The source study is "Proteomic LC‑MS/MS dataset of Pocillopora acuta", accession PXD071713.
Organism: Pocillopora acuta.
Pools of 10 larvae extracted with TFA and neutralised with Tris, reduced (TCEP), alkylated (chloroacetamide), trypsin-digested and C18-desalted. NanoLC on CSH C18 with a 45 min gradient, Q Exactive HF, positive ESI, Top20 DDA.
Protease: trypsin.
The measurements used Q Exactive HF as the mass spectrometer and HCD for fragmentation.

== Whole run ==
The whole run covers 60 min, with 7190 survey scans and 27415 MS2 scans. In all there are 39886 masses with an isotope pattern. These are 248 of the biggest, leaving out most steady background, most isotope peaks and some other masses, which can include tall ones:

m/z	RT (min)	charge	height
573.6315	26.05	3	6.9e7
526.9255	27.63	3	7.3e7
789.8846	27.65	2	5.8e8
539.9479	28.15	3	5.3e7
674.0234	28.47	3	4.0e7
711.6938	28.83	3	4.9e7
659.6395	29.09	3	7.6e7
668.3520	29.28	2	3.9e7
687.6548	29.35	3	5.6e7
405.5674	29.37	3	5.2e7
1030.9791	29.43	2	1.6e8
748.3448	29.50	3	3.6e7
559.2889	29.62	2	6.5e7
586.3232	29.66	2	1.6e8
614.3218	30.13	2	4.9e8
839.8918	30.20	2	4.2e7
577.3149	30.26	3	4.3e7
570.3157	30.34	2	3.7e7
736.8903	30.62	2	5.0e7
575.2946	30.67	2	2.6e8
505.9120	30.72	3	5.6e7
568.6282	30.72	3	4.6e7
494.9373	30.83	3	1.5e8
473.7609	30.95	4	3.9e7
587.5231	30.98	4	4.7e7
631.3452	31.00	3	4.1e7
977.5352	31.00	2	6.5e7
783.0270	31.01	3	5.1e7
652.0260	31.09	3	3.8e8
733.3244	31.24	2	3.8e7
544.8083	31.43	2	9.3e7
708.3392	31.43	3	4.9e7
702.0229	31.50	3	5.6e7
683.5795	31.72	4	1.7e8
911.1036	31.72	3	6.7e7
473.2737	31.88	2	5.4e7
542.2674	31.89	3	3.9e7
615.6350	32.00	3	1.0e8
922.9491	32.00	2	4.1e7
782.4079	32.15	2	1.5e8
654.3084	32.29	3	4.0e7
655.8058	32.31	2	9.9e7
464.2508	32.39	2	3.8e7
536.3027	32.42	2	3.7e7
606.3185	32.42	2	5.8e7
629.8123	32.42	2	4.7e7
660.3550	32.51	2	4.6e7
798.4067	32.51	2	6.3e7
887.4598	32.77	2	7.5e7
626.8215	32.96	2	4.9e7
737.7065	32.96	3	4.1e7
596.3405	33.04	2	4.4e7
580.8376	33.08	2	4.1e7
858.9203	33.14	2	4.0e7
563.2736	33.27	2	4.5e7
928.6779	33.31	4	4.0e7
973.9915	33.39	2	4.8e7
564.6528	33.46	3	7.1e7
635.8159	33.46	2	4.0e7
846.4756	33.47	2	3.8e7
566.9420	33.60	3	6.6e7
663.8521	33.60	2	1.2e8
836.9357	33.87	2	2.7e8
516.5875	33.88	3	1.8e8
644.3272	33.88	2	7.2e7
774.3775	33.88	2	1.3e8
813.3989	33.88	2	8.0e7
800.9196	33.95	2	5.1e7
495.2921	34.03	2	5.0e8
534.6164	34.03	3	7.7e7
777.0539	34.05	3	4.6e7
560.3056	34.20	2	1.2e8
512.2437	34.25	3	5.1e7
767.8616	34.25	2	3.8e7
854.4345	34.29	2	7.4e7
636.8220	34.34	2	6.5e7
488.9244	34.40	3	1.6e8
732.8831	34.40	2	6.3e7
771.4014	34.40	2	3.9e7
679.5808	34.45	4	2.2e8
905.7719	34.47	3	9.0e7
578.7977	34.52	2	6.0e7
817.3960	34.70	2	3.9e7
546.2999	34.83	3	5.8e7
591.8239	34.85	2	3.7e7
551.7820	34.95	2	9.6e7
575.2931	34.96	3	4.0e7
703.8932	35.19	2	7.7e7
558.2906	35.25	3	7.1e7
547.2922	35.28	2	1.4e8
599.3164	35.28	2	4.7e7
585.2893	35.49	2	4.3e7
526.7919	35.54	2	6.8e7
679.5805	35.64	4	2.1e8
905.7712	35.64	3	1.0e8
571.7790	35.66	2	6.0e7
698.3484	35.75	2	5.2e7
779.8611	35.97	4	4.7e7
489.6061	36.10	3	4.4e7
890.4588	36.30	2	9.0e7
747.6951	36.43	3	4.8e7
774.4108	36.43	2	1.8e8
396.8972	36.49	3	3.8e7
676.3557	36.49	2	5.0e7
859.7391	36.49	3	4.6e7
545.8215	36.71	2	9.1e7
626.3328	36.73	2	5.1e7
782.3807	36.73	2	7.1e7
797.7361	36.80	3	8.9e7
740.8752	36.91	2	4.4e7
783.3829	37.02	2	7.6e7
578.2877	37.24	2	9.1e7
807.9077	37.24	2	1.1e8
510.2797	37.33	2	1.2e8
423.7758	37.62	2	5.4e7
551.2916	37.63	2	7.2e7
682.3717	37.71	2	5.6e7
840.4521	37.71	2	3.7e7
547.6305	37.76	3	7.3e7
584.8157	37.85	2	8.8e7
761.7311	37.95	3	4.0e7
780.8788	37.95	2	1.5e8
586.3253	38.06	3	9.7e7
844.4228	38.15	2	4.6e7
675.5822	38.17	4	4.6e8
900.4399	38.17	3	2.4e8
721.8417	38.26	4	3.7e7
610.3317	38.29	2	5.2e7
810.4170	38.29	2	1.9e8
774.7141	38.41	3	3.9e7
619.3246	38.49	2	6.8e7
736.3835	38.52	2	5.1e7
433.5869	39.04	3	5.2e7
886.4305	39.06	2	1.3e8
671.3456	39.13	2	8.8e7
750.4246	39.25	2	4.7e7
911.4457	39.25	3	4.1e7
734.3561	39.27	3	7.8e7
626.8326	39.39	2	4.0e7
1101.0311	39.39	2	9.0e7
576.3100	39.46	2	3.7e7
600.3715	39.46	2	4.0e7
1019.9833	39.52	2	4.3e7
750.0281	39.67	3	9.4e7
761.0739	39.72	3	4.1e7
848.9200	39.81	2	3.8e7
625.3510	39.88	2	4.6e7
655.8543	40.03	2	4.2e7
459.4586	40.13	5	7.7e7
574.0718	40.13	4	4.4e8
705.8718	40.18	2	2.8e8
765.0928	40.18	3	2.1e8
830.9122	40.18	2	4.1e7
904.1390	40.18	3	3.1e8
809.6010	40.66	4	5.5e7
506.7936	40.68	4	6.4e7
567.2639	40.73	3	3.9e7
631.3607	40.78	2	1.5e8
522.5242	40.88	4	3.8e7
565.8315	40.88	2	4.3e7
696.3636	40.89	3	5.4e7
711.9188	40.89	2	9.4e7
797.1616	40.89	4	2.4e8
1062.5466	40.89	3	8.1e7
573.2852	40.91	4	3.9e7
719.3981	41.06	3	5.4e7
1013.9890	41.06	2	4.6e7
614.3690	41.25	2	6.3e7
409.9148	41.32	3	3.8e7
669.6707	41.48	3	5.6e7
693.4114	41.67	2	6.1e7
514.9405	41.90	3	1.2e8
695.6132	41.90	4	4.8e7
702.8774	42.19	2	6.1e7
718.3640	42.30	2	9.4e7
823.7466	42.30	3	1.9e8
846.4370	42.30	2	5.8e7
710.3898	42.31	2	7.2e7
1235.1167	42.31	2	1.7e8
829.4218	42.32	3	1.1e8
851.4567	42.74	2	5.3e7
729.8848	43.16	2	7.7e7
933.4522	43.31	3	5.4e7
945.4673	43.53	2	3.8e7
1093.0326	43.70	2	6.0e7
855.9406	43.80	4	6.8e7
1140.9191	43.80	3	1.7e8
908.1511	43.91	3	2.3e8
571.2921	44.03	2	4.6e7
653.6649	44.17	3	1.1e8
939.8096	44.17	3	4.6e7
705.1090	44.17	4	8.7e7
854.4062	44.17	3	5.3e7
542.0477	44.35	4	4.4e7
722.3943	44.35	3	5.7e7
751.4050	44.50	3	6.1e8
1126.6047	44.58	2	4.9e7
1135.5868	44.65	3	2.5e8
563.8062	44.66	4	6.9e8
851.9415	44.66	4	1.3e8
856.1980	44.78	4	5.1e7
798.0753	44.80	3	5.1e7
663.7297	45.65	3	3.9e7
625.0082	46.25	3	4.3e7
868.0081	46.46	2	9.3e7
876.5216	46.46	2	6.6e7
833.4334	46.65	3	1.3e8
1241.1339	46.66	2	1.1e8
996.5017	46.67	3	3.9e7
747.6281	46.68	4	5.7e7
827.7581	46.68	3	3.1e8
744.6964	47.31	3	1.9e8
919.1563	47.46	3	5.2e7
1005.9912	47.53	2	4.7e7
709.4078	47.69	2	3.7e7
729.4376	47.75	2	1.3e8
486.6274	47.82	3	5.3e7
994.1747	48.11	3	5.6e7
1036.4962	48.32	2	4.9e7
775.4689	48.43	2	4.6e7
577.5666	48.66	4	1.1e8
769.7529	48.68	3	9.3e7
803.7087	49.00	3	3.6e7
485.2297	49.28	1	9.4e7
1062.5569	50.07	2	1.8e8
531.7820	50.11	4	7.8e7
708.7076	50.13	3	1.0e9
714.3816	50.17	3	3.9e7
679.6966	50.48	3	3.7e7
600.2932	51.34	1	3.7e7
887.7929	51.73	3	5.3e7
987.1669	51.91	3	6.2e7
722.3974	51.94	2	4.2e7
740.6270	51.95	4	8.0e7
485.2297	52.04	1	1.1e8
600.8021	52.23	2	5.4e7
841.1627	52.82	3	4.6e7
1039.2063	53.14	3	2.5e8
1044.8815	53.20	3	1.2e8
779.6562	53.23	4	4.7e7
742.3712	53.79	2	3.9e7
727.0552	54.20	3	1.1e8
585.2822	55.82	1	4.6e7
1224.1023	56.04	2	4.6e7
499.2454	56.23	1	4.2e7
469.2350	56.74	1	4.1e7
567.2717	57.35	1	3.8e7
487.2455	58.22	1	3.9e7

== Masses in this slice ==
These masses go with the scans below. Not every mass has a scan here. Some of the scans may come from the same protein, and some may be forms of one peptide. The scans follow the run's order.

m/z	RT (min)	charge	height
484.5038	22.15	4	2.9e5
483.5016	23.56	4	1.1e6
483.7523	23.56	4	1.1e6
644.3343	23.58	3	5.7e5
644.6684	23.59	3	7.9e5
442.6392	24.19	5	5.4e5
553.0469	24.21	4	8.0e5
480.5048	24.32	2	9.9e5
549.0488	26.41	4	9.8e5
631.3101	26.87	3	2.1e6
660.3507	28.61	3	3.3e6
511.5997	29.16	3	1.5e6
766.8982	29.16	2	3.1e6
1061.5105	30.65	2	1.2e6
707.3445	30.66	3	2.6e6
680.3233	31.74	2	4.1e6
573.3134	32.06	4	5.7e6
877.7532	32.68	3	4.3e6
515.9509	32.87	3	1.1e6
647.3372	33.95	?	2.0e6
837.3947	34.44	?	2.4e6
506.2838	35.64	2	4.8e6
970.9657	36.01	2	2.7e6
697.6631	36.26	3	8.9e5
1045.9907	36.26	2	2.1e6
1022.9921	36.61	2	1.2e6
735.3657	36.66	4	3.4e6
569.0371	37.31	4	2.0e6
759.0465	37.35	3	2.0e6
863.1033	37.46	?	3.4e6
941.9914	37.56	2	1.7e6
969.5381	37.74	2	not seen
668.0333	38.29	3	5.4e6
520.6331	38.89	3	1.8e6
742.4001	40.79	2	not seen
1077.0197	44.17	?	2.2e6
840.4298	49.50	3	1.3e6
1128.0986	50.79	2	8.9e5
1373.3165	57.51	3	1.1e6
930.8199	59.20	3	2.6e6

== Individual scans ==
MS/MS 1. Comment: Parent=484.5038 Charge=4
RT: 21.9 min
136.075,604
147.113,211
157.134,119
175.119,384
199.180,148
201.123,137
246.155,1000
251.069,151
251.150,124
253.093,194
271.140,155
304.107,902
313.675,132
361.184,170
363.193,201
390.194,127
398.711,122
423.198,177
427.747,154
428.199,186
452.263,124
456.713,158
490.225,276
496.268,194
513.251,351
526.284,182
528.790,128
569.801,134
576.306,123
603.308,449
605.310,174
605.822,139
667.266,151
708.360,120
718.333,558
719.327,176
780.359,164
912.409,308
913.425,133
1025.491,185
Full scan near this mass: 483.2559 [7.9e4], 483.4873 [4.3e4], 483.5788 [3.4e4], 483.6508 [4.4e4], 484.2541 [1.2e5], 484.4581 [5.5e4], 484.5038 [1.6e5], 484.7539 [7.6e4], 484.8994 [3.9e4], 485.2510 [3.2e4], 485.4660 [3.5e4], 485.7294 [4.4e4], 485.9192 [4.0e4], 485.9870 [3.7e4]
Assignments: 175.119 (y1 +R); 246.155 (y2 +A); 361.184 (y3 +D); 490.225 (y4 +E); 603.308 (y5 +L); 718.333 (y6 +D); 428.199 (y7++ +H); 912.409 (y8 +G); 456.713 (y8++); 1025.491 (y9 +L); 513.251 (y9++); 569.801 (y10++ +I); 605.310 (y11++ +A); 526.284 (b4); 363.193 (b6++ +QA); 398.711 (b7++ +A); 708.360 (b6-NH3); 390.194 (b7-NH3++); 253.093 (internal HD); 271.140 (internal QAA); 423.198 (internal LGHD)
Proposed peptide: KLM[Oxidation]HQAAILGHDLEDAR with an M+1 precursor (0.95)
Source protein: thioredoxin-disulfide reductase (NADPH) (PMEA_00027237, A0AAU9XQR0, Pocillopora meandrina)

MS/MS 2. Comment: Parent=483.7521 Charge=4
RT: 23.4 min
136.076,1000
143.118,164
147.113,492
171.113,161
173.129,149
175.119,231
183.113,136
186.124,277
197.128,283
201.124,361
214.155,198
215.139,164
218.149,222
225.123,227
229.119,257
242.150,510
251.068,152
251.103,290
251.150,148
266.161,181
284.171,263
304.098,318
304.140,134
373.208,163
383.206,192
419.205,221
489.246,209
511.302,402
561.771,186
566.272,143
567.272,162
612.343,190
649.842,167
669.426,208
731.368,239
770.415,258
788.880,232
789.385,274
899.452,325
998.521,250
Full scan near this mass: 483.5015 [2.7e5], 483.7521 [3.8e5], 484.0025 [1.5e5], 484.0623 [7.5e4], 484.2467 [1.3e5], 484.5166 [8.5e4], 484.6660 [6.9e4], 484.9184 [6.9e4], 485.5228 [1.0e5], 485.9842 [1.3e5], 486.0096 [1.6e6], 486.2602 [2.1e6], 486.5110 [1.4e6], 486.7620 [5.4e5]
Assignments: 147.113 (y1 +K); 284.171 (y2 +H); 511.302 (y5 +GGI); 612.343 (y6 +T); 770.415 (y8 +GT); 899.452 (y9 +E); 998.521 (y10 +V); 649.842 (y13++ +N[Deamidated]GK); 731.368 (y14++ +Y); 788.880 (y15++ +D); 242.150 (b2 +LQ); 266.161 (y2-H2O); 225.123 (b2-NH3); 214.155 (a2); 143.118 (internal GI-CO); 171.113 (internal GI); 186.124 (internal GK); 201.124 (internal ID-CO); 229.119 (internal ID); 251.150 (internal IH); 136.076 (Imm-Y); 789.385 (y15++ M+1)
Proposed peptide: LQIDYN[Deamidated]GKVEGTTGGIHK with an M+1 precursor (0.90)
Source protein: Uncharacterized protein (PMEA_00028557, A0AAU9VZM7, Pocillopora meandrina)

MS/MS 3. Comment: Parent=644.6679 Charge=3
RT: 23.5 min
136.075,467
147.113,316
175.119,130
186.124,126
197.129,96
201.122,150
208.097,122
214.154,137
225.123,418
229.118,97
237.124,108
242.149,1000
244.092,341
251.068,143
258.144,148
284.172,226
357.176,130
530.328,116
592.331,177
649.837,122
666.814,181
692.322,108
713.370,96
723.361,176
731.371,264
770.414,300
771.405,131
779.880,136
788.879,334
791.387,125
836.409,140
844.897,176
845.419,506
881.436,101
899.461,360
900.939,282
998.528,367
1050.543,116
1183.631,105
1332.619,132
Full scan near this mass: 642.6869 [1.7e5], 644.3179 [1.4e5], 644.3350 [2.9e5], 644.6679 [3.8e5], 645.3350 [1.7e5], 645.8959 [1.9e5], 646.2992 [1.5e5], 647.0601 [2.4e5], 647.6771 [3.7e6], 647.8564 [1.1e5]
Assignments: 147.113 (y1 +K); 284.172 (y2 +H); 770.414 (y8); 899.461 (y9 +E); 998.528 (y10 +V); 1183.631 (y12 +GK); 592.331 (y12++); 649.837 (y13++ +N[Deamidated]); 731.371 (y14++ +Y); 788.879 (y15++ +D); 845.419 (y16++ +I); 242.149 (b2 +LQ); 881.436 (y9-H2O); 779.880 (y15-H2O++); 836.409 (y16-H2O++); 900.939 (y17-NH3++); 225.123 (b2-NH3); 214.154 (a2); 186.124 (internal GK); 201.122 (internal ID-CO); 229.118 (internal ID); 357.176 (internal QID); 136.075 (Imm-Y)
Proposed peptide: LQIDYN[Deamidated]GKVEGTTGGIHK with an M+1 precursor (0.90)
Source protein: Uncharacterized protein (PMEA_00028557, A0AAU9VZM7, Pocillopora meandrina)

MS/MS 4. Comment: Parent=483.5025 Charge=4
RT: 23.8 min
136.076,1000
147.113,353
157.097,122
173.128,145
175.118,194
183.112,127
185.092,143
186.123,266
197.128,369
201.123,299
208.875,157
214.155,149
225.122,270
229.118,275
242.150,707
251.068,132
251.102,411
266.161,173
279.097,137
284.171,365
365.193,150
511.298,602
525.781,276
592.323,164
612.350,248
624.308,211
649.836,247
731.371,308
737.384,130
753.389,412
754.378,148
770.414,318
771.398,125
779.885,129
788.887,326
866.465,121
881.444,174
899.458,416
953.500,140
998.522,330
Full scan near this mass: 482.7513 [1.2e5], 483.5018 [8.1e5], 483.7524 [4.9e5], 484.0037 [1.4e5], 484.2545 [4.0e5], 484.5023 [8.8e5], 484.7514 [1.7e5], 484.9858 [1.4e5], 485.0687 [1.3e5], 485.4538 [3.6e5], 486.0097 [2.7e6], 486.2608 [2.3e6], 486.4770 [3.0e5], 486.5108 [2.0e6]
Assignments: 147.113 (y1 +K); 284.171 (y2 +H); 511.298 (y5 +GGI); 612.350 (y6 +T); 770.414 (y8 +GT); 899.458 (y9 +E); 998.522 (y10 +V); 592.323 (y12++ +GK); 649.836 (y13++ +N[Deamidated]); 731.371 (y14++ +Y); 788.887 (y15++ +D); 242.150 (b2 +LQ); 266.161 (y2-H2O); 753.389 (y8-NH3); 881.444 (y9-H2O); 779.885 (y15-H2O++); 225.122 (b2-NH3); 214.155 (a2); 186.123 (internal GK); 201.123 (internal ID-CO); 229.118 (internal ID); 251.102 (internal DY-CO); 279.097 (internal DY); 365.193 (internal GGIH); 136.076 (Imm-Y)
Proposed peptide: LQIDYN[Deamidated]GKVEGTTGGIHK (0.98)
Source protein: Uncharacterized protein (PMEA_00028557, A0AAU9VZM7, Pocillopora meandrina)

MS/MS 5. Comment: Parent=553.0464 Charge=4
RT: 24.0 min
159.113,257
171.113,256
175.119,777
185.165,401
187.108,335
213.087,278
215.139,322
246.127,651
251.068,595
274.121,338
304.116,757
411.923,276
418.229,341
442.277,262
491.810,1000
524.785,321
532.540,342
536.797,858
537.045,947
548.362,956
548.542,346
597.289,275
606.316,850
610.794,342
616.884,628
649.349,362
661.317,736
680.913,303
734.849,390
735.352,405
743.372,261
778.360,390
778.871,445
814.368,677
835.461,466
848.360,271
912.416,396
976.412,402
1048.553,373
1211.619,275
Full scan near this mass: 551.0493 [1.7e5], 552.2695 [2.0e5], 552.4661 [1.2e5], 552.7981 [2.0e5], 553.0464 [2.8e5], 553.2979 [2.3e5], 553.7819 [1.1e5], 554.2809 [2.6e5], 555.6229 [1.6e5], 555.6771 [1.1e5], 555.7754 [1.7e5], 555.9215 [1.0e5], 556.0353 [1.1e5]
Assignments: 175.119 (y1 +R); 442.277 (y8++); 491.810 (y9++ +V); 548.362 (y10++ +I); 616.884 (y11++ +H); 680.913 (y12++ +Q); 848.360 (b8); 976.412 (b9 +Q); 912.416 (b9-CH4SO); 536.797 (prec-CH4SO++++); 548.542 (prec-NH3++++); 537.045 (prec-CH4SO++++ M+1)
Proposed peptide: GREGEM[Oxidation]TAQHIVLATGLRPR with an M+1 precursor (0.90)
Source protein: thioredoxin-disulfide reductase (NADPH) (PMEA_00027237, A0AAU9XQR0, Pocillopora meandrina)

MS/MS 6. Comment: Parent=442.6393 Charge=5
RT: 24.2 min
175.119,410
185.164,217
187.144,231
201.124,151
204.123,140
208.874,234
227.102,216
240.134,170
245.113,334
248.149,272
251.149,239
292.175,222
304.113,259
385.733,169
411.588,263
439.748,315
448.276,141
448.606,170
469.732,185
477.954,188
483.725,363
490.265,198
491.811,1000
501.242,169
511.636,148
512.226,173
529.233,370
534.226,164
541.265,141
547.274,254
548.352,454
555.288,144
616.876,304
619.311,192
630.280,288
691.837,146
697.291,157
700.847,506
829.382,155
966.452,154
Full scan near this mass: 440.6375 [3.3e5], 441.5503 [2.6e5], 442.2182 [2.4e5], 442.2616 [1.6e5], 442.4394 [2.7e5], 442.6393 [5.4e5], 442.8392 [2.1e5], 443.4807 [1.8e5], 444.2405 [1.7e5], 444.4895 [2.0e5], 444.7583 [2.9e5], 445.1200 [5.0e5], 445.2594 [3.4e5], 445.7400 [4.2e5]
Assignments: 175.119 (y1 +R); 385.733 (y7++); 491.811 (y9++ +VL); 548.352 (y10++ +I); 616.876 (y11++ +H); 411.588 (y11+++); 477.954 (y13+++ +AQ); 511.636 (y14+++ +T); 529.233 (b5); 501.242 (a5)
Proposed peptide: GREGEM[Oxidation]TAQHIVLATGLRPR with an M+1 precursor (0.85)
Source protein: thioredoxin-disulfide reductase (NADPH) (PMEA_00027237, A0AAU9XQR0, Pocillopora meandrina)

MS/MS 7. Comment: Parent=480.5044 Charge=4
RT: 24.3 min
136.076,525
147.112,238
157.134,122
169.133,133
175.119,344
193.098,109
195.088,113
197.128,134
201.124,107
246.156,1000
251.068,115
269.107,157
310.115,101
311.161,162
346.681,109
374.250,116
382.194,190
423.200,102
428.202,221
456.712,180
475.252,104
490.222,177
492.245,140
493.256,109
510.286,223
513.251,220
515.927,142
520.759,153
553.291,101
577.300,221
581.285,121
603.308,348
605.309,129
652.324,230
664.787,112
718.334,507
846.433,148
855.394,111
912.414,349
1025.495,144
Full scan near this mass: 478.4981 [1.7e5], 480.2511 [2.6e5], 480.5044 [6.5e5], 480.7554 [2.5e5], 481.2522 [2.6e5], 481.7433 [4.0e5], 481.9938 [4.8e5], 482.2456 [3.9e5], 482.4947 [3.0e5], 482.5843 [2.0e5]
Assignments: 175.119 (y1 +R); 246.156 (y2 +A); 490.222 (y4 +ED); 603.308 (y5 +L); 718.334 (y6 +D); 855.394 (y7 +H); 428.202 (y7++); 912.414 (y8 +G); 456.712 (y8++); 1025.495 (y9 +L); 513.251 (y9++); 605.309 (y11++ +AI); 515.927 (y14+++ +HQA); 510.286 (b4); 493.256 (b4-NH3); 311.161 (b5-NH3++); 346.681 (b6-NH3++); 382.194 (b7-NH3++); 195.088 (internal GH); 269.107 (internal MH); 310.115 (internal GHD); 423.200 (internal LGHD)
Proposed peptide: KLMHQAAILGHDLEDAR with an M+1 precursor (0.98)
Source protein: thioredoxin-disulfide reductase (NADPH) (PMEA_00027237, A0AAU9XQR0, Pocillopora meandrina)

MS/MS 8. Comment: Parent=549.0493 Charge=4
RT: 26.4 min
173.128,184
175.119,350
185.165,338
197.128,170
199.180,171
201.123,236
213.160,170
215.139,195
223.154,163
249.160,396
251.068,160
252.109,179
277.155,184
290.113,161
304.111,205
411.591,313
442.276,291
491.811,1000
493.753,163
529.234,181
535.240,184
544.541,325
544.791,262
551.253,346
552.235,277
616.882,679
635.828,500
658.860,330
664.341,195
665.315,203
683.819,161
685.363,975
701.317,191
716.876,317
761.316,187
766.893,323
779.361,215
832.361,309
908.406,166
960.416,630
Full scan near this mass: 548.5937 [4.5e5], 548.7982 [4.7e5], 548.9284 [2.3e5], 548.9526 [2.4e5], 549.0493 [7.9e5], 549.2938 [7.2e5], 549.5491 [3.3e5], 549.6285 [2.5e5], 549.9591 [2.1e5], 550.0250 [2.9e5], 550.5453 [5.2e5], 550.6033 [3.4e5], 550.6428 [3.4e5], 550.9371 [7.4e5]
Assignments: 175.119 (y1 +R); 442.276 (y8++); 491.811 (y9++ +V); 616.882 (y11++ +HI); 411.591 (y11+++); 529.234 (b5); 761.316 (b7 +MT); 832.361 (b8 +A); 960.416 (b9 +Q); 544.541 (prec-NH3++++); 544.791 (prec-NH3++++ M+1)
Proposed peptide: GREGEMTAQHIVLATGLRPR with an M+1 precursor (0.90)
Source protein: thioredoxin-disulfide reductase (NADPH) (PMEA_00027237, A0AAU9XQR0, Pocillopora meandrina)

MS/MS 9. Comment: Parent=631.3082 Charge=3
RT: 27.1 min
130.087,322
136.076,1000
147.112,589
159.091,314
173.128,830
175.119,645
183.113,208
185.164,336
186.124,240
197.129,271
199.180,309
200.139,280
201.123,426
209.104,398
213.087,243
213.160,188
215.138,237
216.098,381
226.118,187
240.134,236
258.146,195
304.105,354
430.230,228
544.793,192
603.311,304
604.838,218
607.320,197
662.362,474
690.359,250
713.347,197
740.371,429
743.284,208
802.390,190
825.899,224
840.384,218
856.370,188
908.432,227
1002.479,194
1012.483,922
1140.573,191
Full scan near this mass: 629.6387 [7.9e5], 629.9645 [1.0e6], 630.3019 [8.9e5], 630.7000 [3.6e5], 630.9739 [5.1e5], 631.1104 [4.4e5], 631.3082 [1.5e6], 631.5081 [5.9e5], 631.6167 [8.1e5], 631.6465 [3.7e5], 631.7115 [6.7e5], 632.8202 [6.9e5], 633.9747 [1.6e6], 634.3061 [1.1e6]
Assignments: 175.119 (y1 +R); 1012.483 (y8); 1140.573 (y9 +K); 802.390 (y12++ +NWY); 216.098 (b2 +TN); 136.076 (Imm-Y); 159.091 (Imm-W)
Proposed peptide: TNANWYKPNSFTQYR with an M+2 precursor (0.75)
Source protein: Uncharacterized protein (PMEA_00028557, A0AAU9VZM7, Pocillopora meandrina), if the peptide is right

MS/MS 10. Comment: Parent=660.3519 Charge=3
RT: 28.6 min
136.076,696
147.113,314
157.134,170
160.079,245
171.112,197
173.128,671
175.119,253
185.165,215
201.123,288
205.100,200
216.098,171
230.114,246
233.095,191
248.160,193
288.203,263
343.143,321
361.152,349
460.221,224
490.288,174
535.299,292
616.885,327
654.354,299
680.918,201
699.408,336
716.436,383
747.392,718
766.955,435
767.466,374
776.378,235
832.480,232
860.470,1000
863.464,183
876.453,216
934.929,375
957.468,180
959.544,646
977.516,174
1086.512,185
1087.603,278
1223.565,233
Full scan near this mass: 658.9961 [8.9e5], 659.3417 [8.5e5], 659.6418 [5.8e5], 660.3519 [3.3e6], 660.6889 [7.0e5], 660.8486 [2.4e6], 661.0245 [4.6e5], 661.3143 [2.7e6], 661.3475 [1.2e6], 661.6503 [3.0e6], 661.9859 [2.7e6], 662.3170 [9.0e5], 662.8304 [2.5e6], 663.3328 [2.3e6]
Assignments: 175.119 (y1 +R); 616.885 (y11++); 680.918 (y12++ +Q); 716.436 (y13++ +A); 766.955 (y14++ +T); 832.480 (y15++ +M); 654.354 (prec-H2O+++)
Proposed peptide: EGEMTAQHIVLATGLRPR (0.90)
Source protein: thioredoxin-disulfide reductase (NADPH) (PMEA_00027237, A0AAU9XQR0, Pocillopora meandrina)

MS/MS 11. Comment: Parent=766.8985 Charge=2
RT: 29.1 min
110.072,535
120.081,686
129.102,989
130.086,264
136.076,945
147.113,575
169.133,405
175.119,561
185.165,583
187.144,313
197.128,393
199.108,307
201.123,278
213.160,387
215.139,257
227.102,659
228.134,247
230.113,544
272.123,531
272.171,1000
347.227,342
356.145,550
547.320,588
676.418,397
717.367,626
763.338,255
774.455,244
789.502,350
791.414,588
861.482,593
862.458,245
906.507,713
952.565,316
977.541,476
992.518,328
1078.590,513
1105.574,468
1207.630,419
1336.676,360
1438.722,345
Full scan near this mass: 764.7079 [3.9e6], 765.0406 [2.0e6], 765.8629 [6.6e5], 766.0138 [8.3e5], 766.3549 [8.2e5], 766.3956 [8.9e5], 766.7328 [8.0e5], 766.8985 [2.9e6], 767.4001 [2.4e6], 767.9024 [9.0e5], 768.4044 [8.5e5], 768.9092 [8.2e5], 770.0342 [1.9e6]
Assignments: 147.113 (y1 +K); 347.227 (y3 +TV); 906.507 (y9); 977.541 (y10 +A); 1078.590 (y11 +T); 1207.630 (y12 +E); 1336.676 (y13 +E); 717.367 (y14++ +P); 197.128 (b2 +VP); 129.102 (y1-H2O); 130.086 (y1-NH3); 774.455 (y7-H2O); 169.133 (a2); 230.113 (internal TAG); 356.145 (internal PEE); 120.081 (Imm-F)
Proposed peptide: VPEETAGGFNAITVK (0.99)
Source protein: Uncharacterized protein (PMEA_00028557, A0AAU9VZM7, Pocillopora meandrina)

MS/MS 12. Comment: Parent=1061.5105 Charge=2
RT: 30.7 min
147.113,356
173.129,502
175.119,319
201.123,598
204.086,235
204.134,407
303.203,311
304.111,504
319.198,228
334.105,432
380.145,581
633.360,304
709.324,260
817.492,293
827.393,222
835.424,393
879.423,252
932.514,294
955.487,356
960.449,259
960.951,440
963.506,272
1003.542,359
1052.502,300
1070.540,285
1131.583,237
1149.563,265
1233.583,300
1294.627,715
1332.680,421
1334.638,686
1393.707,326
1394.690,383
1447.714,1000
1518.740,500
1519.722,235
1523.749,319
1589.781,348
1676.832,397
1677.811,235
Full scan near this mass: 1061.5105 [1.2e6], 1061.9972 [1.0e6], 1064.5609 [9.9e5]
Assignments: 147.113 (y1 +K); 204.134 (y2 +G); 303.203 (y3 +V); 835.424 (y8); 1294.627 (y12); 1393.707 (y13 +V); 960.449 (y17++); 201.123 (b2 +TV); 709.324 (b6-H2O); 173.129 (a2); 960.951 (y17++ M+1)
Proposed peptide: TVYSFEVSEDKGFAQEVGK with an M+2 precursor (0.90)
Source protein: Uncharacterized protein (PMEA_00028557, A0AAU9VZM7, Pocillopora meandrina)

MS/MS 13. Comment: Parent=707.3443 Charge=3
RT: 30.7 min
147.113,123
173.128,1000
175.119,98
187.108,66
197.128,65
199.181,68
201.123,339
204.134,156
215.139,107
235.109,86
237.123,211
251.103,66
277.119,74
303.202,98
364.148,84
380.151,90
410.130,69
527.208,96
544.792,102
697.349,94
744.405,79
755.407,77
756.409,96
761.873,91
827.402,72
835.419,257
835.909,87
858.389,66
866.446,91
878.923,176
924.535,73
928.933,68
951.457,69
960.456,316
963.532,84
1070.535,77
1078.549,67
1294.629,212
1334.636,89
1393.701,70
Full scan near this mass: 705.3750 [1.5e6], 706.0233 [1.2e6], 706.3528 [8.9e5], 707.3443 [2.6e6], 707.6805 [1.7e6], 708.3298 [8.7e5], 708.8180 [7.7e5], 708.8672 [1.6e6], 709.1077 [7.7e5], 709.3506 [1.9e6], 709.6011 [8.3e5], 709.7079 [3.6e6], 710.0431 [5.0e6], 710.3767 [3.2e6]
Assignments: 147.113 (y1 +K); 204.134 (y2 +G); 303.202 (y3 +V); 963.532 (y9); 1078.549 (y10 +D); 1294.629 (y12 +SE); 1393.701 (y13 +V); 697.349 (y13++); 761.873 (y14++ +E); 878.923 (y16++ +SF); 960.456 (y17++ +Y); 201.123 (b2 +TV); 187.108 (y2-NH3); 951.457 (y17-H2O++); 173.128 (a2); 235.109 (internal SF); 251.103 (internal YS); 277.119 (internal FE); 364.148 (internal SFE)
Proposed peptide: TVYSFEVSEDKGFAQEVGK (0.99)
Source protein: Uncharacterized protein (PMEA_00028557, A0AAU9VZM7, Pocillopora meandrina)

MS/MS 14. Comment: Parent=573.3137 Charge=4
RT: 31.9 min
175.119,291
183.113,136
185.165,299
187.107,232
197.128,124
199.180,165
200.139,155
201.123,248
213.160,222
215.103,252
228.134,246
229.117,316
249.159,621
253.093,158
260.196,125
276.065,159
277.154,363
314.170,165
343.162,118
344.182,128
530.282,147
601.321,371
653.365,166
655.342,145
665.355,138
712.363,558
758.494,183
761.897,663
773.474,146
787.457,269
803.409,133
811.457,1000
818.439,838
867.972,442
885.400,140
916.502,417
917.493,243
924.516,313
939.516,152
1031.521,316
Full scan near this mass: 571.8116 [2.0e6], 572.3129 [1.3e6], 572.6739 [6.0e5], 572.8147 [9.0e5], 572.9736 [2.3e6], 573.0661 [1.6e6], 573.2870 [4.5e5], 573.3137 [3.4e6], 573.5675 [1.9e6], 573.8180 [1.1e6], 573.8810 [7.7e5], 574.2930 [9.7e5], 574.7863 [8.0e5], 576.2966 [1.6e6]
Assignments: 175.119 (y1 +R); 655.342 (y10++); 712.363 (y11++ +N); 761.897 (y12++ +V); 818.439 (y13++ +L); 867.972 (y14++ +V); 924.516 (y15++ +L); 215.103 (b2 +VD); 314.170 (b3 +V); 187.107 (a2); 343.162 (internal DVQ)
Proposed peptide: VDVQLVLVNYRPEQQHPVR with an M+1 precursor (0.60); else VDVQ[Deamidated]LVLVNYRPEQQHPVR (0.35)
Source protein: Uncharacterized protein (PMEA_00028557, A0AAU9VZM7, Pocillopora meandrina)

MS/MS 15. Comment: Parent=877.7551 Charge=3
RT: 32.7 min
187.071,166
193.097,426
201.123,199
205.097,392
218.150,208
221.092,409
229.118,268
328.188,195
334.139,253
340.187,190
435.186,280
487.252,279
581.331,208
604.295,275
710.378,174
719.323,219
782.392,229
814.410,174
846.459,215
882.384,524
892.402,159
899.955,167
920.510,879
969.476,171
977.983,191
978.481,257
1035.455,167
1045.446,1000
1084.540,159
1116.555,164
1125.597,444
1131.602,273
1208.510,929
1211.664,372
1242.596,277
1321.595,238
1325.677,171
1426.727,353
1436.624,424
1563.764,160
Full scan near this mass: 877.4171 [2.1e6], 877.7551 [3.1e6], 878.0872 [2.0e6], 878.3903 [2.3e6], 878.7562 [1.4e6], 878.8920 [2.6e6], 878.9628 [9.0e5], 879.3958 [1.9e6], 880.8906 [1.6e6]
Assignments: 218.150 (y2 +AK); 581.331 (y5 +YTV); 710.378 (y6 +E); 920.510 (y8 +PL); 1325.677 (y11 +NYQ); 1426.727 (y12 +T); 1563.764 (y13 +H); 782.392 (y13++); 977.983 (y16++ +EVY); 1084.540 (y18++ +NV); 205.097 (b2 +FG); 334.139 (b3 +E); 201.123 (y2-NH3); 969.476 (y16-NH3++); 328.188 (internal VEV); 340.187 (internal PLE); 604.295 (internal PLEYT); 978.481 (y16++ M+1)
Proposed peptide: FGEENVEVYHTNYQPLEYTVAK with an M+1 precursor (0.98)
Source protein: thioredoxin-disulfide reductase (NADPH) (PMEA_00027237, A0AAU9XQR0, Pocillopora meandrina)

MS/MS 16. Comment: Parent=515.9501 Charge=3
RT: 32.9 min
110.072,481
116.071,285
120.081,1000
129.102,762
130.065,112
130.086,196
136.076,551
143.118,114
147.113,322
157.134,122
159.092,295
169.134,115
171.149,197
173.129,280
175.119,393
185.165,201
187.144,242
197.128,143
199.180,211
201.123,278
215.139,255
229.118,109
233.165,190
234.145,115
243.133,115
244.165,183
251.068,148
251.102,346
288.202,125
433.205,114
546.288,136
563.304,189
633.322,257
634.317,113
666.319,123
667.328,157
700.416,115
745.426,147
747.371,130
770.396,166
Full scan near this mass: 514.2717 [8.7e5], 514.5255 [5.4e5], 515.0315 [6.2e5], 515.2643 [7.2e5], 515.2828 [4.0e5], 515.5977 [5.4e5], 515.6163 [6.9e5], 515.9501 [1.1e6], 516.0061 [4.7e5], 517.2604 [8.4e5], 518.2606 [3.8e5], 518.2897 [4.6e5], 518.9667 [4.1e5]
Assignments: 175.119 (y1 +R); 288.202 (y2 +L); 700.416 (y7); 546.288 (b5); 171.149 (a2); 120.081 (Imm-F)
Proposed peptide: VVEAFVNSGGNAILR (0.90)
Source protein: Uncharacterized protein (PMEA_00028557, A0AAU9VZM7, Pocillopora meandrina)

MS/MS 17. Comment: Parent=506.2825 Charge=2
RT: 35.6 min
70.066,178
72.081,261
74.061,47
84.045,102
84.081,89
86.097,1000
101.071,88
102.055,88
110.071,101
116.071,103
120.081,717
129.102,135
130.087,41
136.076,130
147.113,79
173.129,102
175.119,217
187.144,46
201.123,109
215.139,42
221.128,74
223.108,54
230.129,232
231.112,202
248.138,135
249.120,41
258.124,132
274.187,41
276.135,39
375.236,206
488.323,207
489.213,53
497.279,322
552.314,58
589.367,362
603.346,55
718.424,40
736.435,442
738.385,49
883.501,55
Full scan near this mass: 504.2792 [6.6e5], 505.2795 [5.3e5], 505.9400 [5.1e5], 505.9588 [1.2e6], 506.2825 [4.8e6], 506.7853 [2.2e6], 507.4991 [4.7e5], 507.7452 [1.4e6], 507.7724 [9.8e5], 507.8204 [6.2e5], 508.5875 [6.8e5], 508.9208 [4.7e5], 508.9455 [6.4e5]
Assignments: 175.119 (y1 +R); 274.187 (y2 +V); 375.236 (y3 +T); 488.323 (y4 +L); 589.367 (y5 +T); 736.435 (y6 +F); 883.501 (y7 +F); 276.135 (b2 +QF); 738.385 (b6); 718.424 (y6-H2O); 258.124 (b2-H2O); 101.071 (a1); 248.138 (a2); 497.279 (prec-H2O++); 173.129 (internal TV-CO); 187.144 (internal TL-CO); 201.123 (internal TV); 215.139 (internal TL); 72.081 (Imm-V); 74.061 (Imm-T); 84.045 (Imm-Q-NH3); 86.097 (Imm-L/I); 120.081 (Imm-F)
Proposed peptide: QFFTLTVR (0.99)
Source protein: Uncharacterized protein (PMEA_00028557, A0AAU9VZM7, Pocillopora meandrina)

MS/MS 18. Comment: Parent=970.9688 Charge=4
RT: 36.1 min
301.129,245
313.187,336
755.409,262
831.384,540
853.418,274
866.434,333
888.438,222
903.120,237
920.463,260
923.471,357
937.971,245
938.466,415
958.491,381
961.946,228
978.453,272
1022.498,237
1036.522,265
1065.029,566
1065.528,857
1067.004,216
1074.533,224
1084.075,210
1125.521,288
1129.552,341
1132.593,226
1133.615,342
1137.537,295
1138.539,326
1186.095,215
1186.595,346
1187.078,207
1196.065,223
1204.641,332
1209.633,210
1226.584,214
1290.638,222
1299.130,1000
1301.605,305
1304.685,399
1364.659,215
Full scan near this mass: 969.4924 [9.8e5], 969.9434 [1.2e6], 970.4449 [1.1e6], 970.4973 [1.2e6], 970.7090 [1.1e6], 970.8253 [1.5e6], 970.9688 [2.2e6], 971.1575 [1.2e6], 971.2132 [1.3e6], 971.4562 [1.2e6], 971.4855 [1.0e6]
Assignments: 831.384 (y8); 978.453 (y9 +F); 1125.521 (y10 +F); 1196.065 (b23++); 938.466 (b9-H2O); 1022.498 (b20-NH3++)
Proposed peptide: VNLEEGKDAGQPVHSFPSPASNEVYTFFPAQDADSK with an M+2 precursor (0.60)
Source protein: Uncharacterized protein (PMEA_00028557, A0AAU9VZM7, Pocillopora meandrina), if the peptide is right

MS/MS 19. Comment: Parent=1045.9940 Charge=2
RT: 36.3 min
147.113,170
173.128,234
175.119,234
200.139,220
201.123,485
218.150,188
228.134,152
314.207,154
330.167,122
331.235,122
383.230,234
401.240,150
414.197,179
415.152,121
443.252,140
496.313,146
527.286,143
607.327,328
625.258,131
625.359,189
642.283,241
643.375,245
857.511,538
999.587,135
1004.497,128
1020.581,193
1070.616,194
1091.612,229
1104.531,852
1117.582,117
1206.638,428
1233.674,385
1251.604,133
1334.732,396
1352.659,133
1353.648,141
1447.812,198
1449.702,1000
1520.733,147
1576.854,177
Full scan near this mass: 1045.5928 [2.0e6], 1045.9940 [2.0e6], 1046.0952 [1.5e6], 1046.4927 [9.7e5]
Assignments: 175.119 (y1 +R); 607.327 (y5); 1104.531 (y10); 1251.604 (y11 +F); 1352.659 (y12 +T); 1449.702 (y13 +P); 1520.733 (y14 +A); 228.134 (b2 +NI); 642.283 (b6); 625.258 (b6-NH3); 200.139 (a2)
Proposed peptide: NINDNAPTFPGEVDGFVER (0.90)
Source protein: Uncharacterized protein (PMEA_00028557, A0AAU9VZM7, Pocillopora meandrina)

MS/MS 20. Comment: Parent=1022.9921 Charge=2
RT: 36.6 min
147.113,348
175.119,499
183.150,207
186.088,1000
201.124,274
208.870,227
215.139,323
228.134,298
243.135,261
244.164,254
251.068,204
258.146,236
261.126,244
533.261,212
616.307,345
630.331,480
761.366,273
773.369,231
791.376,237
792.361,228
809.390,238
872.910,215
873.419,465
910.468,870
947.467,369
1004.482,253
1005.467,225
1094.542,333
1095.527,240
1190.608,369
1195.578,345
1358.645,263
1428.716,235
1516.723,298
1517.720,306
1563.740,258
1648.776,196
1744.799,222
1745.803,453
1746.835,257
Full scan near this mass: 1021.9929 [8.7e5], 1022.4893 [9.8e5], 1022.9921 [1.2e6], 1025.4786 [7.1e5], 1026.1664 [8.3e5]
Assignments: 147.113 (y1 +K); 533.261 (y4 +EEQ); 761.366 (y6 +EV); 947.467 (y8 +SV); 1094.542 (y9 +F); 1195.578 (y10 +T); 1358.645 (y11 +Y); 1516.723 (y13 +GT); 1744.799 (y15 +PM); 872.910 (y15++); 186.088 (b2 +AN); 258.146 (y2-NH3); 873.419 (y15++ M+1); 1517.720 (y13 M+1); 1745.803 (y15 M+1)
Proposed peptide: ANIPMGTYTFSVEVEEQK with an M+2 precursor (0.99)
Source protein: Uncharacterized protein (PMEA_00028557, A0AAU9VZM7, Pocillopora meandrina)

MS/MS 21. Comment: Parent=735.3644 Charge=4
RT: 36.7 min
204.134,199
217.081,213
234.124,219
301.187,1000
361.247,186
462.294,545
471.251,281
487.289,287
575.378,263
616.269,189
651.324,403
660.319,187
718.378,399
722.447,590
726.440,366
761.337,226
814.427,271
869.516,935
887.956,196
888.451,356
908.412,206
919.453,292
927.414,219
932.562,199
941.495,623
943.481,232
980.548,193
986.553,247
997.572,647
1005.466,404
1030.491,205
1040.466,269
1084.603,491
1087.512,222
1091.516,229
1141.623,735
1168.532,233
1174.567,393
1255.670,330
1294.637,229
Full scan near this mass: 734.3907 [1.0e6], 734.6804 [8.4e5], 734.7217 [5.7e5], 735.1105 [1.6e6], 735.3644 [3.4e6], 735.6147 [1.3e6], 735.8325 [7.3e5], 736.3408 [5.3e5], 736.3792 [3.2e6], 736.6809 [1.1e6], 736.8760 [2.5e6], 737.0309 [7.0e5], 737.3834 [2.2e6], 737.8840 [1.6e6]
Assignments: 204.134 (y2 +GK); 301.187 (y3 +P); 919.453 (y8); 1294.637 (y11 +FEV); 1174.567 (y20++)
Proposed peptide: TVNFKPQFSESSYKFEVFENDLPGK with an M+1 precursor (0.55)
Source protein: Uncharacterized protein (PMEA_00028557, A0AAU9VZM7, Pocillopora meandrina), if the peptide is right

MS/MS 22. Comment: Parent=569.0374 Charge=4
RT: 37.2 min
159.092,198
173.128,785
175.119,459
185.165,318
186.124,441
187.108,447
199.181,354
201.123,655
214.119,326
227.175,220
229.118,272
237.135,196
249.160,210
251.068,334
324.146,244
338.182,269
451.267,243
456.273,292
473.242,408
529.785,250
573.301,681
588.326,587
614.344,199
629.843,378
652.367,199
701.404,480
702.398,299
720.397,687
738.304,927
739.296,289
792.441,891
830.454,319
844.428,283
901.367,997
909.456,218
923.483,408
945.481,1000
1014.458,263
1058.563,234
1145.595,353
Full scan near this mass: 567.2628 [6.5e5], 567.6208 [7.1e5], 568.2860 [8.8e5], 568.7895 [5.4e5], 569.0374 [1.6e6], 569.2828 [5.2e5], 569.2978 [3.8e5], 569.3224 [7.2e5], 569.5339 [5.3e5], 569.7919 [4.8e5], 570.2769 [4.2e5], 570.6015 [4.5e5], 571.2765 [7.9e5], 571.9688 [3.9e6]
Assignments: 175.119 (y1 +R); 338.182 (y2 +Y); 451.267 (y3 +I); 588.326 (y4 +H); 701.404 (y5 +L); 830.454 (y6 +E); 945.481 (y7 +D); 473.242 (y7++); 1058.563 (y8 +I); 529.785 (y8++); 1145.595 (y9 +S); 573.301 (y9++); 629.843 (y10++ +L); 237.135 (b2 +VH); 738.304 (b7); 901.367 (b8 +Y); 1014.458 (b9 +I); 909.456 (y15-H2O++); 173.128 (internal LS-CO); 199.181 (internal IL-CO); 201.123 (internal LS); 227.175 (internal IL); 229.118 (internal ID)
Proposed peptide: VHEADGEYILSIDELHIYR with an M+1 precursor (0.99)
Source protein: Uncharacterized protein (PMEA_00028557, A0AAU9VZM7, Pocillopora meandrina)

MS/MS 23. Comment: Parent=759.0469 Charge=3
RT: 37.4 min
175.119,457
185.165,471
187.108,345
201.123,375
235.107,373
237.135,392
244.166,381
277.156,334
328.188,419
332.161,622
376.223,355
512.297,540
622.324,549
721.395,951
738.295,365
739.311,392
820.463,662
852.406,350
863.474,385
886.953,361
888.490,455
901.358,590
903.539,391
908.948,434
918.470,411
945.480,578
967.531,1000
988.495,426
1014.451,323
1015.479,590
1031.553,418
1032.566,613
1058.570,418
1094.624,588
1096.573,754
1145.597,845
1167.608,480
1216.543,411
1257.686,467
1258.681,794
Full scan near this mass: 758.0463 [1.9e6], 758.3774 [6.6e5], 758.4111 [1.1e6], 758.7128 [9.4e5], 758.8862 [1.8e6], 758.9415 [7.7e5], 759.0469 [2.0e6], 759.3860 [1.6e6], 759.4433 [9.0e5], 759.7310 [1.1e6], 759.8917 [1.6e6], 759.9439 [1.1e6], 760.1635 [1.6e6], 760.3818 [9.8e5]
Assignments: 175.119 (y1 +R); 945.480 (y7); 1058.570 (y8 +I); 1145.597 (y9 +S); 1258.681 (y10 +L); 918.470 (y15++); 237.135 (b2 +VH); 1014.451 (b9)
Proposed peptide: VHEADGEYILSIDELHIYR with an M+3 precursor (0.99)
Source protein: Uncharacterized protein (PMEA_00028557, A0AAU9VZM7, Pocillopora meandrina)

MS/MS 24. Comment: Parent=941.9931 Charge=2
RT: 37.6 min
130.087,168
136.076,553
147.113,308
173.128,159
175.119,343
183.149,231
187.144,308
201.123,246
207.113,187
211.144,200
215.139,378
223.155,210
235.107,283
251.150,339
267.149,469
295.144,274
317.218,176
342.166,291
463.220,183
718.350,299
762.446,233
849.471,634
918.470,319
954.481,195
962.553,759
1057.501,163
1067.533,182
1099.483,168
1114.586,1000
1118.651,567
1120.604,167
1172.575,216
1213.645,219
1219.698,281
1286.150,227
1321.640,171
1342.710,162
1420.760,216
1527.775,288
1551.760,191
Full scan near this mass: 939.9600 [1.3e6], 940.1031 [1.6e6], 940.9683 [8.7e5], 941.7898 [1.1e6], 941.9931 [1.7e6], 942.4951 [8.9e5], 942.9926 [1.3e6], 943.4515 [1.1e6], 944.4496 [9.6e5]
Assignments: 147.113 (y1 +K); 317.218 (y3 +AV); 762.446 (y8); 849.471 (y9 +S); 962.553 (y10 +L); 1118.651 (y12 +GV); 1219.698 (y13 +T); 1420.760 (y15 +SN); 235.107 (b2 +FS); 463.220 (b4 +LD); 130.087 (y1-NH3); 207.113 (a2)
Proposed peptide: FSLDSNTGVLSSASSLAVK (0.99)
Source protein: Uncharacterized protein (PMEA_00028557, A0AAU9VZM7, Pocillopora meandrina)

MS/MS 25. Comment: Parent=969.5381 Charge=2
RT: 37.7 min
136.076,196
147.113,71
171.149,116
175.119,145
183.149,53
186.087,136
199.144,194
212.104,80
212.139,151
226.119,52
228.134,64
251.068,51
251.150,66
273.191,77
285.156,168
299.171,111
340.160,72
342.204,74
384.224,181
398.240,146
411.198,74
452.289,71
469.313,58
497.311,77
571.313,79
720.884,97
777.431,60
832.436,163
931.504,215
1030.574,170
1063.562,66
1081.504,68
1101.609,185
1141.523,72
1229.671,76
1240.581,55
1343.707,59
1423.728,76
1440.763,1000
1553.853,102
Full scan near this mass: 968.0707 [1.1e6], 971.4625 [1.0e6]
Assignments: 175.119 (y1 +R); 832.436 (y7); 931.504 (y8 +V); 1030.574 (y9 +V); 1101.609 (y10 +A); 1229.671 (y11 +Q); 1343.707 (y12 +N); 1440.763 (y13 +P); 720.884 (y13++); 1553.853 (y14 +L); 777.431 (y14++); 199.144 (b2 +VV); 384.224 (b4 +GQ); 497.311 (b5 +L); 1423.728 (y13-NH3); 171.149 (a2); 469.313 (a5); 186.087 (internal GQ); 212.104 (internal PN); 285.156 (internal VGQ); 299.171 (internal GQL); 340.160 (internal PNQ); 342.204 (internal EVI); 398.240 (internal VGQL); 411.198 (internal PNQA)
Proposed peptide: VVGQLPNQAVVNMEVIAR with an M+1 precursor (0.99)
Source protein: Uncharacterized protein (PMEA_00028557, A0AAU9VZM7, Pocillopora meandrina)

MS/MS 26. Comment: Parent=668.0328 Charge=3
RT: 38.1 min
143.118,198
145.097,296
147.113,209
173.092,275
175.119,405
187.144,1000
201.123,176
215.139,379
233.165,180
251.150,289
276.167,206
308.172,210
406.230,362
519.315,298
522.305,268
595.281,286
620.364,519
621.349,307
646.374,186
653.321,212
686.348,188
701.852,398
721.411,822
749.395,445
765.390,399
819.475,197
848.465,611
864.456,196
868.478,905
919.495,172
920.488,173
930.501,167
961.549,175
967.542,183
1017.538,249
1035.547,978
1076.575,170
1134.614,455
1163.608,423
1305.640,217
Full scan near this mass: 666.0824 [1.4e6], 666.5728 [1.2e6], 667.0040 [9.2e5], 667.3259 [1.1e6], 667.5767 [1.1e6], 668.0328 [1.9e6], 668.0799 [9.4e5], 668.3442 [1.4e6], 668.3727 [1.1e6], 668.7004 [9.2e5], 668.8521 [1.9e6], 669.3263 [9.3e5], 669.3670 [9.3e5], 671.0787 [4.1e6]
Assignments: 147.113 (y1 +K); 406.230 (y4 +GTT); 519.315 (y5 +L); 620.364 (y6 +T); 721.411 (y7 +T); 868.478 (y8 +F); 967.542 (y9 +V); 215.139 (b2 +TI); 522.305 (b5 +GIH); 819.475 (b8 +PTV); 1035.547 (b10 +SE); 1134.614 (b11 +V); 1017.538 (b10-H2O); 919.495 (b18-H2O++); 187.144 (a2); 201.123 (internal TV); 251.150 (internal IH); 308.172 (internal GIH)
Proposed peptide: TIGIHPTVSEVFTTLGTTK (0.99)
Source protein: thioredoxin-disulfide reductase (NADPH) (PMEA_00027237, A0AAU9XQR0, Pocillopora meandrina)
Probable second peptide in the scan: TASDIVQFALDR [z=2] - 173.092 (b2); 175.119 (y1); 749.395 (y6); 848.465 (y7); 961.549 (y8); 1076.575 (y9); 1163.608 (y10)

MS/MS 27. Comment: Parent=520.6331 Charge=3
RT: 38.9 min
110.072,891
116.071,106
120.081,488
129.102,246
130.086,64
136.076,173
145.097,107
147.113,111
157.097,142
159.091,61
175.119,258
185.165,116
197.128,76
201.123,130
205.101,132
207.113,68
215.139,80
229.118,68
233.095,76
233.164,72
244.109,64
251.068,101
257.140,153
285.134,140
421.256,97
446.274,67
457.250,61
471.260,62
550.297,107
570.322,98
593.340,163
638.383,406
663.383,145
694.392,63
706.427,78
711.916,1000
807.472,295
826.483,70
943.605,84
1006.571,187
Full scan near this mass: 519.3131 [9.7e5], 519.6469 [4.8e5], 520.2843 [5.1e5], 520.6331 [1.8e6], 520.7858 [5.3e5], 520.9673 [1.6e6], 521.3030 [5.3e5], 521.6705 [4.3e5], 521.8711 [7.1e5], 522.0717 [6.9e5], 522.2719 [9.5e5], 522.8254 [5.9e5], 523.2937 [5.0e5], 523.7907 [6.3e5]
Assignments: 175.119 (y1 +R); 421.256 (y3 +VF); 550.297 (y4 +E); 663.383 (y5 +L); 1006.571 (y8 +PFV); 638.383 (y10++ +IR); 711.916 (y11++ +F); 285.134 (b2 +HF); 570.322 (b9++); 257.140 (a2); 201.123 (internal EV-CO); 229.118 (internal EV); 110.072 (Imm-H); 120.081 (Imm-F)
Proposed peptide: HFIRPFVLEVFR (0.99)
Source protein: Uncharacterized protein (pdam_00000747, A0A3M6TVN0, Pocillopora damicornis)

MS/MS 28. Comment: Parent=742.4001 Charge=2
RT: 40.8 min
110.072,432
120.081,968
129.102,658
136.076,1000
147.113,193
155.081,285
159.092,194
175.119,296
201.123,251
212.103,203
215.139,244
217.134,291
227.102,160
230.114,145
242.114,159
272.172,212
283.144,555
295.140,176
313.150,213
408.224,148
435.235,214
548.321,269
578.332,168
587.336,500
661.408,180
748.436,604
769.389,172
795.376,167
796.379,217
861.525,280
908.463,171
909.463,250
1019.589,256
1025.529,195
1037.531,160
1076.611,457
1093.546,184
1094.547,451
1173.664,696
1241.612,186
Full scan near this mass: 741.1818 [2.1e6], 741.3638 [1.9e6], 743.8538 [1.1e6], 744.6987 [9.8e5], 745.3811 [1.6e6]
Assignments: 175.119 (y1 +R); 272.172 (y2 +P); 435.235 (y3 +Y); 548.321 (y4 +I); 661.408 (y5 +I); 748.436 (y6 +S); 861.525 (y7 +L); 1019.589 (y9 +GT); 1076.611 (y10 +G); 1173.664 (y11 +P); 587.336 (y11++); 578.332 (y11-H2O++); 283.144 (a2); 155.081 (internal PG); 201.123 (internal LS); 212.103 (internal PGG); 215.139 (internal TL); 313.150 (internal PGGT); 120.081 (Imm-F); 136.076 (Imm-Y)
Proposed peptide: YFPGGTLSIIYPR (0.99)
Source protein: Uncharacterized protein (PMEA_00028557, A0AAU9VZM7, Pocillopora meandrina)

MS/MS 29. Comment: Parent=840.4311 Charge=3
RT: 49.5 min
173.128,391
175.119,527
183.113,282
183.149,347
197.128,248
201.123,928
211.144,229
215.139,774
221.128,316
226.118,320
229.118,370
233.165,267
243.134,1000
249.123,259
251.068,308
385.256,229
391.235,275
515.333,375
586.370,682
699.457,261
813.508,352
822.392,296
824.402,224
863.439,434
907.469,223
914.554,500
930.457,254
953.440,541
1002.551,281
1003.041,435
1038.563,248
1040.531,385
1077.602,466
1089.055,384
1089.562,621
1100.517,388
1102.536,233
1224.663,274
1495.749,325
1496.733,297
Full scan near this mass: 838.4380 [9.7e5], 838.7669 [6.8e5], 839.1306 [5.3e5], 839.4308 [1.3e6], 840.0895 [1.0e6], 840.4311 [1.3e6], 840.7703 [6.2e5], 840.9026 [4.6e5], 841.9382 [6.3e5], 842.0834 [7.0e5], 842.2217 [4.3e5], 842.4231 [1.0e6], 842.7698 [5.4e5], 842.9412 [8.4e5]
Assignments: 175.119 (y1 +R); 515.333 (y4 +LQV); 586.370 (y5 +A); 699.457 (y6 +I); 813.508 (y7 +N); 914.554 (y8 +T); 1077.602 (y9 +Y); 1224.663 (y10 +F); 1040.531 (y18++); 1089.055 (y19++ +P); 243.134 (b2 +EL); 215.139 (a2); 391.235 (internal VPPP); 1089.562 (y19++ M+1)
Proposed peptide: ELVPPPVSMTNEFYTNIALQVR with an M+1 precursor (0.60); else ELVPPPVSMTN[Deamidated]EFYTNIALQVR (0.30)
Source protein: Uncharacterized protein (PMEA_00028557, A0AAU9VZM7, Pocillopora meandrina)

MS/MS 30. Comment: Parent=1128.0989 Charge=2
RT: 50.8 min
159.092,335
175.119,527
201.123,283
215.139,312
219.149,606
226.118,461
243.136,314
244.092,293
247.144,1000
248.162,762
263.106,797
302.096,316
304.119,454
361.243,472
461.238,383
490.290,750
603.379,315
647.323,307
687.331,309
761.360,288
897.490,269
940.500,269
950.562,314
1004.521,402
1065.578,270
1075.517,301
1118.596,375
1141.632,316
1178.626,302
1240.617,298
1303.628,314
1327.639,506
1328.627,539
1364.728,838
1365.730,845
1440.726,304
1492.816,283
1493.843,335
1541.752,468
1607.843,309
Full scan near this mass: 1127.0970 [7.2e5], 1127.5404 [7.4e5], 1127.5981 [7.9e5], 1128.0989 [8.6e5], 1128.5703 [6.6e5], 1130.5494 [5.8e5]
Assignments: 175.119 (y1 +R); 940.500 (y7); 1240.617 (y10 +NAD); 1327.639 (y11 +S); 1440.726 (y12 +I); 1541.752 (y13 +T); 1118.596 (prec-NH3++)
Proposed peptide: LLGLDTVTISNADDVQYLFR with an M+2 precursor (0.90)
Source protein: Cholesterol side-chain cleavage enzyme, mitochondrial (pdam_00009122, A0A3M6U8G2, Pocillopora damicornis)

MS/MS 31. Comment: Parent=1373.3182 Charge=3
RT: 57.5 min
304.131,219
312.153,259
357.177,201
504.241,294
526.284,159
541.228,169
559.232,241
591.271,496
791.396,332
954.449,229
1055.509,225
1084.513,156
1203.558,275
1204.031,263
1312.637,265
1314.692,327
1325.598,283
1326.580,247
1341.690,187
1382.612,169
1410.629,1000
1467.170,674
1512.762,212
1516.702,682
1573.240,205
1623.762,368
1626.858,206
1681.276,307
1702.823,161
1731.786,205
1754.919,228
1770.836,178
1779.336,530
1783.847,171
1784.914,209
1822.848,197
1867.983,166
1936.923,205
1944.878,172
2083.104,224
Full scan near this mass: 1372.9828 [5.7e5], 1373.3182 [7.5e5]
Assignments: 504.241 (y5); 591.271 (y6 +S); 791.396 (y8 +SI); 954.449 (y9 +Y); 1055.509 (y10 +T); 1312.637 (y13 +GSL); 1512.762 (y15 +TV); 1783.847 (y17 +RD); 1203.558 (y22++); 1325.598 (y24++ +ED); 1410.629 (y26++ +GL); 1467.170 (y27++ +L); 1516.702 (y28++ +V); 1573.240 (y29++ +I); 1623.762 (y30++ +T); 1681.276 (y31++ +D); 1779.336 (y33++ +PV); 1822.848 (y34++ +S); 1944.878 (y36++ +ED); 357.177 (b3 +VQE); 559.232 (b5 +DS); 1084.513 (b10); 1770.836 (y33-NH3++); 541.228 (b5-H2O); 312.153 (internal PVD); 526.284 (internal PVDTI)
Proposed peptide: VQEDSPVDTIVLGLEDC[Carbamidomethyl]FAEDRDTVGSLTYSISGGNEK with an M+2 precursor (0.99)
Source protein: Uncharacterized protein (PMEA_00028557, A0AAU9VZM7, Pocillopora meandrina)

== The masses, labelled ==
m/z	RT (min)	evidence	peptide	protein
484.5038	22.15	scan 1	KLM[Oxidation]HQAAILGHDLEDAR with an M+1 precursor	thioredoxin-disulfide reductase (NADPH) (A0AAU9XQR0)
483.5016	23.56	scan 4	LQIDYN[Deamidated]GKVEGTTGGIHK	Uncharacterized protein (A0AAU9VZM7)
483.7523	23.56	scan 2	LQIDYN[Deamidated]GKVEGTTGGIHK with an M+1 precursor	Uncharacterized protein (A0AAU9VZM7)
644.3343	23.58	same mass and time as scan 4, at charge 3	LQIDYN[Deamidated]GKVEGTTGGIHK	Uncharacterized protein (A0AAU9VZM7)
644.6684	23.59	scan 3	LQIDYN[Deamidated]GKVEGTTGGIHK with an M+1 precursor	Uncharacterized protein (A0AAU9VZM7)
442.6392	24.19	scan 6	GREGEM[Oxidation]TAQHIVLATGLRPR with an M+1 precursor	thioredoxin-disulfide reductase (NADPH) (A0AAU9XQR0)
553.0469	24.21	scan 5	GREGEM[Oxidation]TAQHIVLATGLRPR with an M+1 precursor	thioredoxin-disulfide reductase (NADPH) (A0AAU9XQR0)
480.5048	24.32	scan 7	KLMHQAAILGHDLEDAR with an M+1 precursor	thioredoxin-disulfide reductase (NADPH) (A0AAU9XQR0)
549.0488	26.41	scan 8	GREGEMTAQHIVLATGLRPR with an M+1 precursor	thioredoxin-disulfide reductase (NADPH) (A0AAU9XQR0)
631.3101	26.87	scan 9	TNANWYKPNSFTQYR with an M+2 precursor (uncertain)	Uncharacterized protein (A0AAU9VZM7), if the peptide is right
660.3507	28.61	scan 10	EGEMTAQHIVLATGLRPR	thioredoxin-disulfide reductase (NADPH) (A0AAU9XQR0)
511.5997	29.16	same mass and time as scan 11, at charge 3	VPEETAGGFNAITVK	Uncharacterized protein (A0AAU9VZM7)
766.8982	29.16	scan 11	VPEETAGGFNAITVK	Uncharacterized protein (A0AAU9VZM7)
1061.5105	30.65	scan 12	TVYSFEVSEDKGFAQEVGK with an M+2 precursor	Uncharacterized protein (A0AAU9VZM7)
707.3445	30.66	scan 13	TVYSFEVSEDKGFAQEVGK	Uncharacterized protein (A0AAU9VZM7)
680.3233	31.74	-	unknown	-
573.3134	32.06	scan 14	VDVQLVLVNYRPEQQHPVR with an M+1 precursor (uncertain)	Uncharacterized protein (A0AAU9VZM7)
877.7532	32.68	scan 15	FGEENVEVYHTNYQPLEYTVAK with an M+1 precursor	thioredoxin-disulfide reductase (NADPH) (A0AAU9XQR0)
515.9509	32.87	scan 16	VVEAFVNSGGNAILR	Uncharacterized protein (A0AAU9VZM7)
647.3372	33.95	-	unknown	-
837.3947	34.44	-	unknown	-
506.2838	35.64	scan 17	QFFTLTVR	Uncharacterized protein (A0AAU9VZM7)
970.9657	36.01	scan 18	VNLEEGKDAGQPVHSFPSPASNEVYTFFPAQDADSK with an M+2 precursor (uncertain)	Uncharacterized protein (A0AAU9VZM7), if the peptide is right
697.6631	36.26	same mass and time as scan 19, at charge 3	NINDNAPTFPGEVDGFVER	Uncharacterized protein (A0AAU9VZM7)
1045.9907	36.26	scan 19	NINDNAPTFPGEVDGFVER	Uncharacterized protein (A0AAU9VZM7)
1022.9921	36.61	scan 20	ANIPMGTYTFSVEVEEQK with an M+2 precursor	Uncharacterized protein (A0AAU9VZM7)
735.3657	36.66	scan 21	TVNFKPQFSESSYKFEVFENDLPGK with an M+1 precursor (uncertain)	Uncharacterized protein (A0AAU9VZM7), if the peptide is right
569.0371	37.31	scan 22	VHEADGEYILSIDELHIYR with an M+1 precursor	Uncharacterized protein (A0AAU9VZM7)
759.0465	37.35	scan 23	VHEADGEYILSIDELHIYR with an M+3 precursor	Uncharacterized protein (A0AAU9VZM7)
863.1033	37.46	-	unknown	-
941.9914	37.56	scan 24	FSLDSNTGVLSSASSLAVK	Uncharacterized protein (A0AAU9VZM7)
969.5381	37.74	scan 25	VVGQLPNQAVVNMEVIAR with an M+1 precursor	Uncharacterized protein (A0AAU9VZM7)
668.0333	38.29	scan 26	TIGIHPTVSEVFTTLGTTK	thioredoxin-disulfide reductase (NADPH) (A0AAU9XQR0)
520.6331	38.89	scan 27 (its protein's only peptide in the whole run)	HFIRPFVLEVFR	Uncharacterized protein (A0A3M6TVN0) (rests on one peptide)
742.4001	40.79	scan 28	YFPGGTLSIIYPR	Uncharacterized protein (A0AAU9VZM7)
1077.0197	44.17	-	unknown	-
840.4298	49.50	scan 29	ELVPPPVSMTNEFYTNIALQVR with an M+1 precursor (uncertain)	Uncharacterized protein (A0AAU9VZM7)
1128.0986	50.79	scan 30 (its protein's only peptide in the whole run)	LLGLDTVTISNADDVQYLFR with an M+2 precursor	Cholesterol side-chain cleavage enzyme, mitochondrial (A0A3M6U8G2) (rests on one peptide)
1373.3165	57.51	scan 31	VQEDSPVDTIVLGLEDC[Carbamidomethyl]FAEDRDTVGSLTYSISGGNEK with an M+2 precursor	Uncharacterized protein (A0AAU9VZM7)
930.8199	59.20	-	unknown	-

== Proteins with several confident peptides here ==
- Scans 1, 5, 6, 7, 8, 10, 15 and 26: 5 peptides of thioredoxin-disulfide reductase (NADPH) (PMEA_00027237, A0AAU9XQR0, Pocillopora meandrina). These scans cover residues 190-206, 269-288, 516-537 and 590-608 of its 619 residues.
- Scans 2, 3, 4, 11, 12, 13, 14, 16, 17, 19, 20, 22, 23, 24, 25, 28, 29 and 31: 14 peptides of Uncharacterized protein (PMEA_00028557, A0AAU9VZM7, Pocillopora meandrina). These scans cover residues 138-175, 299-316, 941-959, 1298-1316, 1605-1623, 1700-1718, 1737-1749, 1773-1780, 2545-2559, 3341-3358, 3848-3869, 3939-3956, 3978-3992 and 4424-4442 of its 4492 residues. Scans 9, 18 and 21 may belong here too.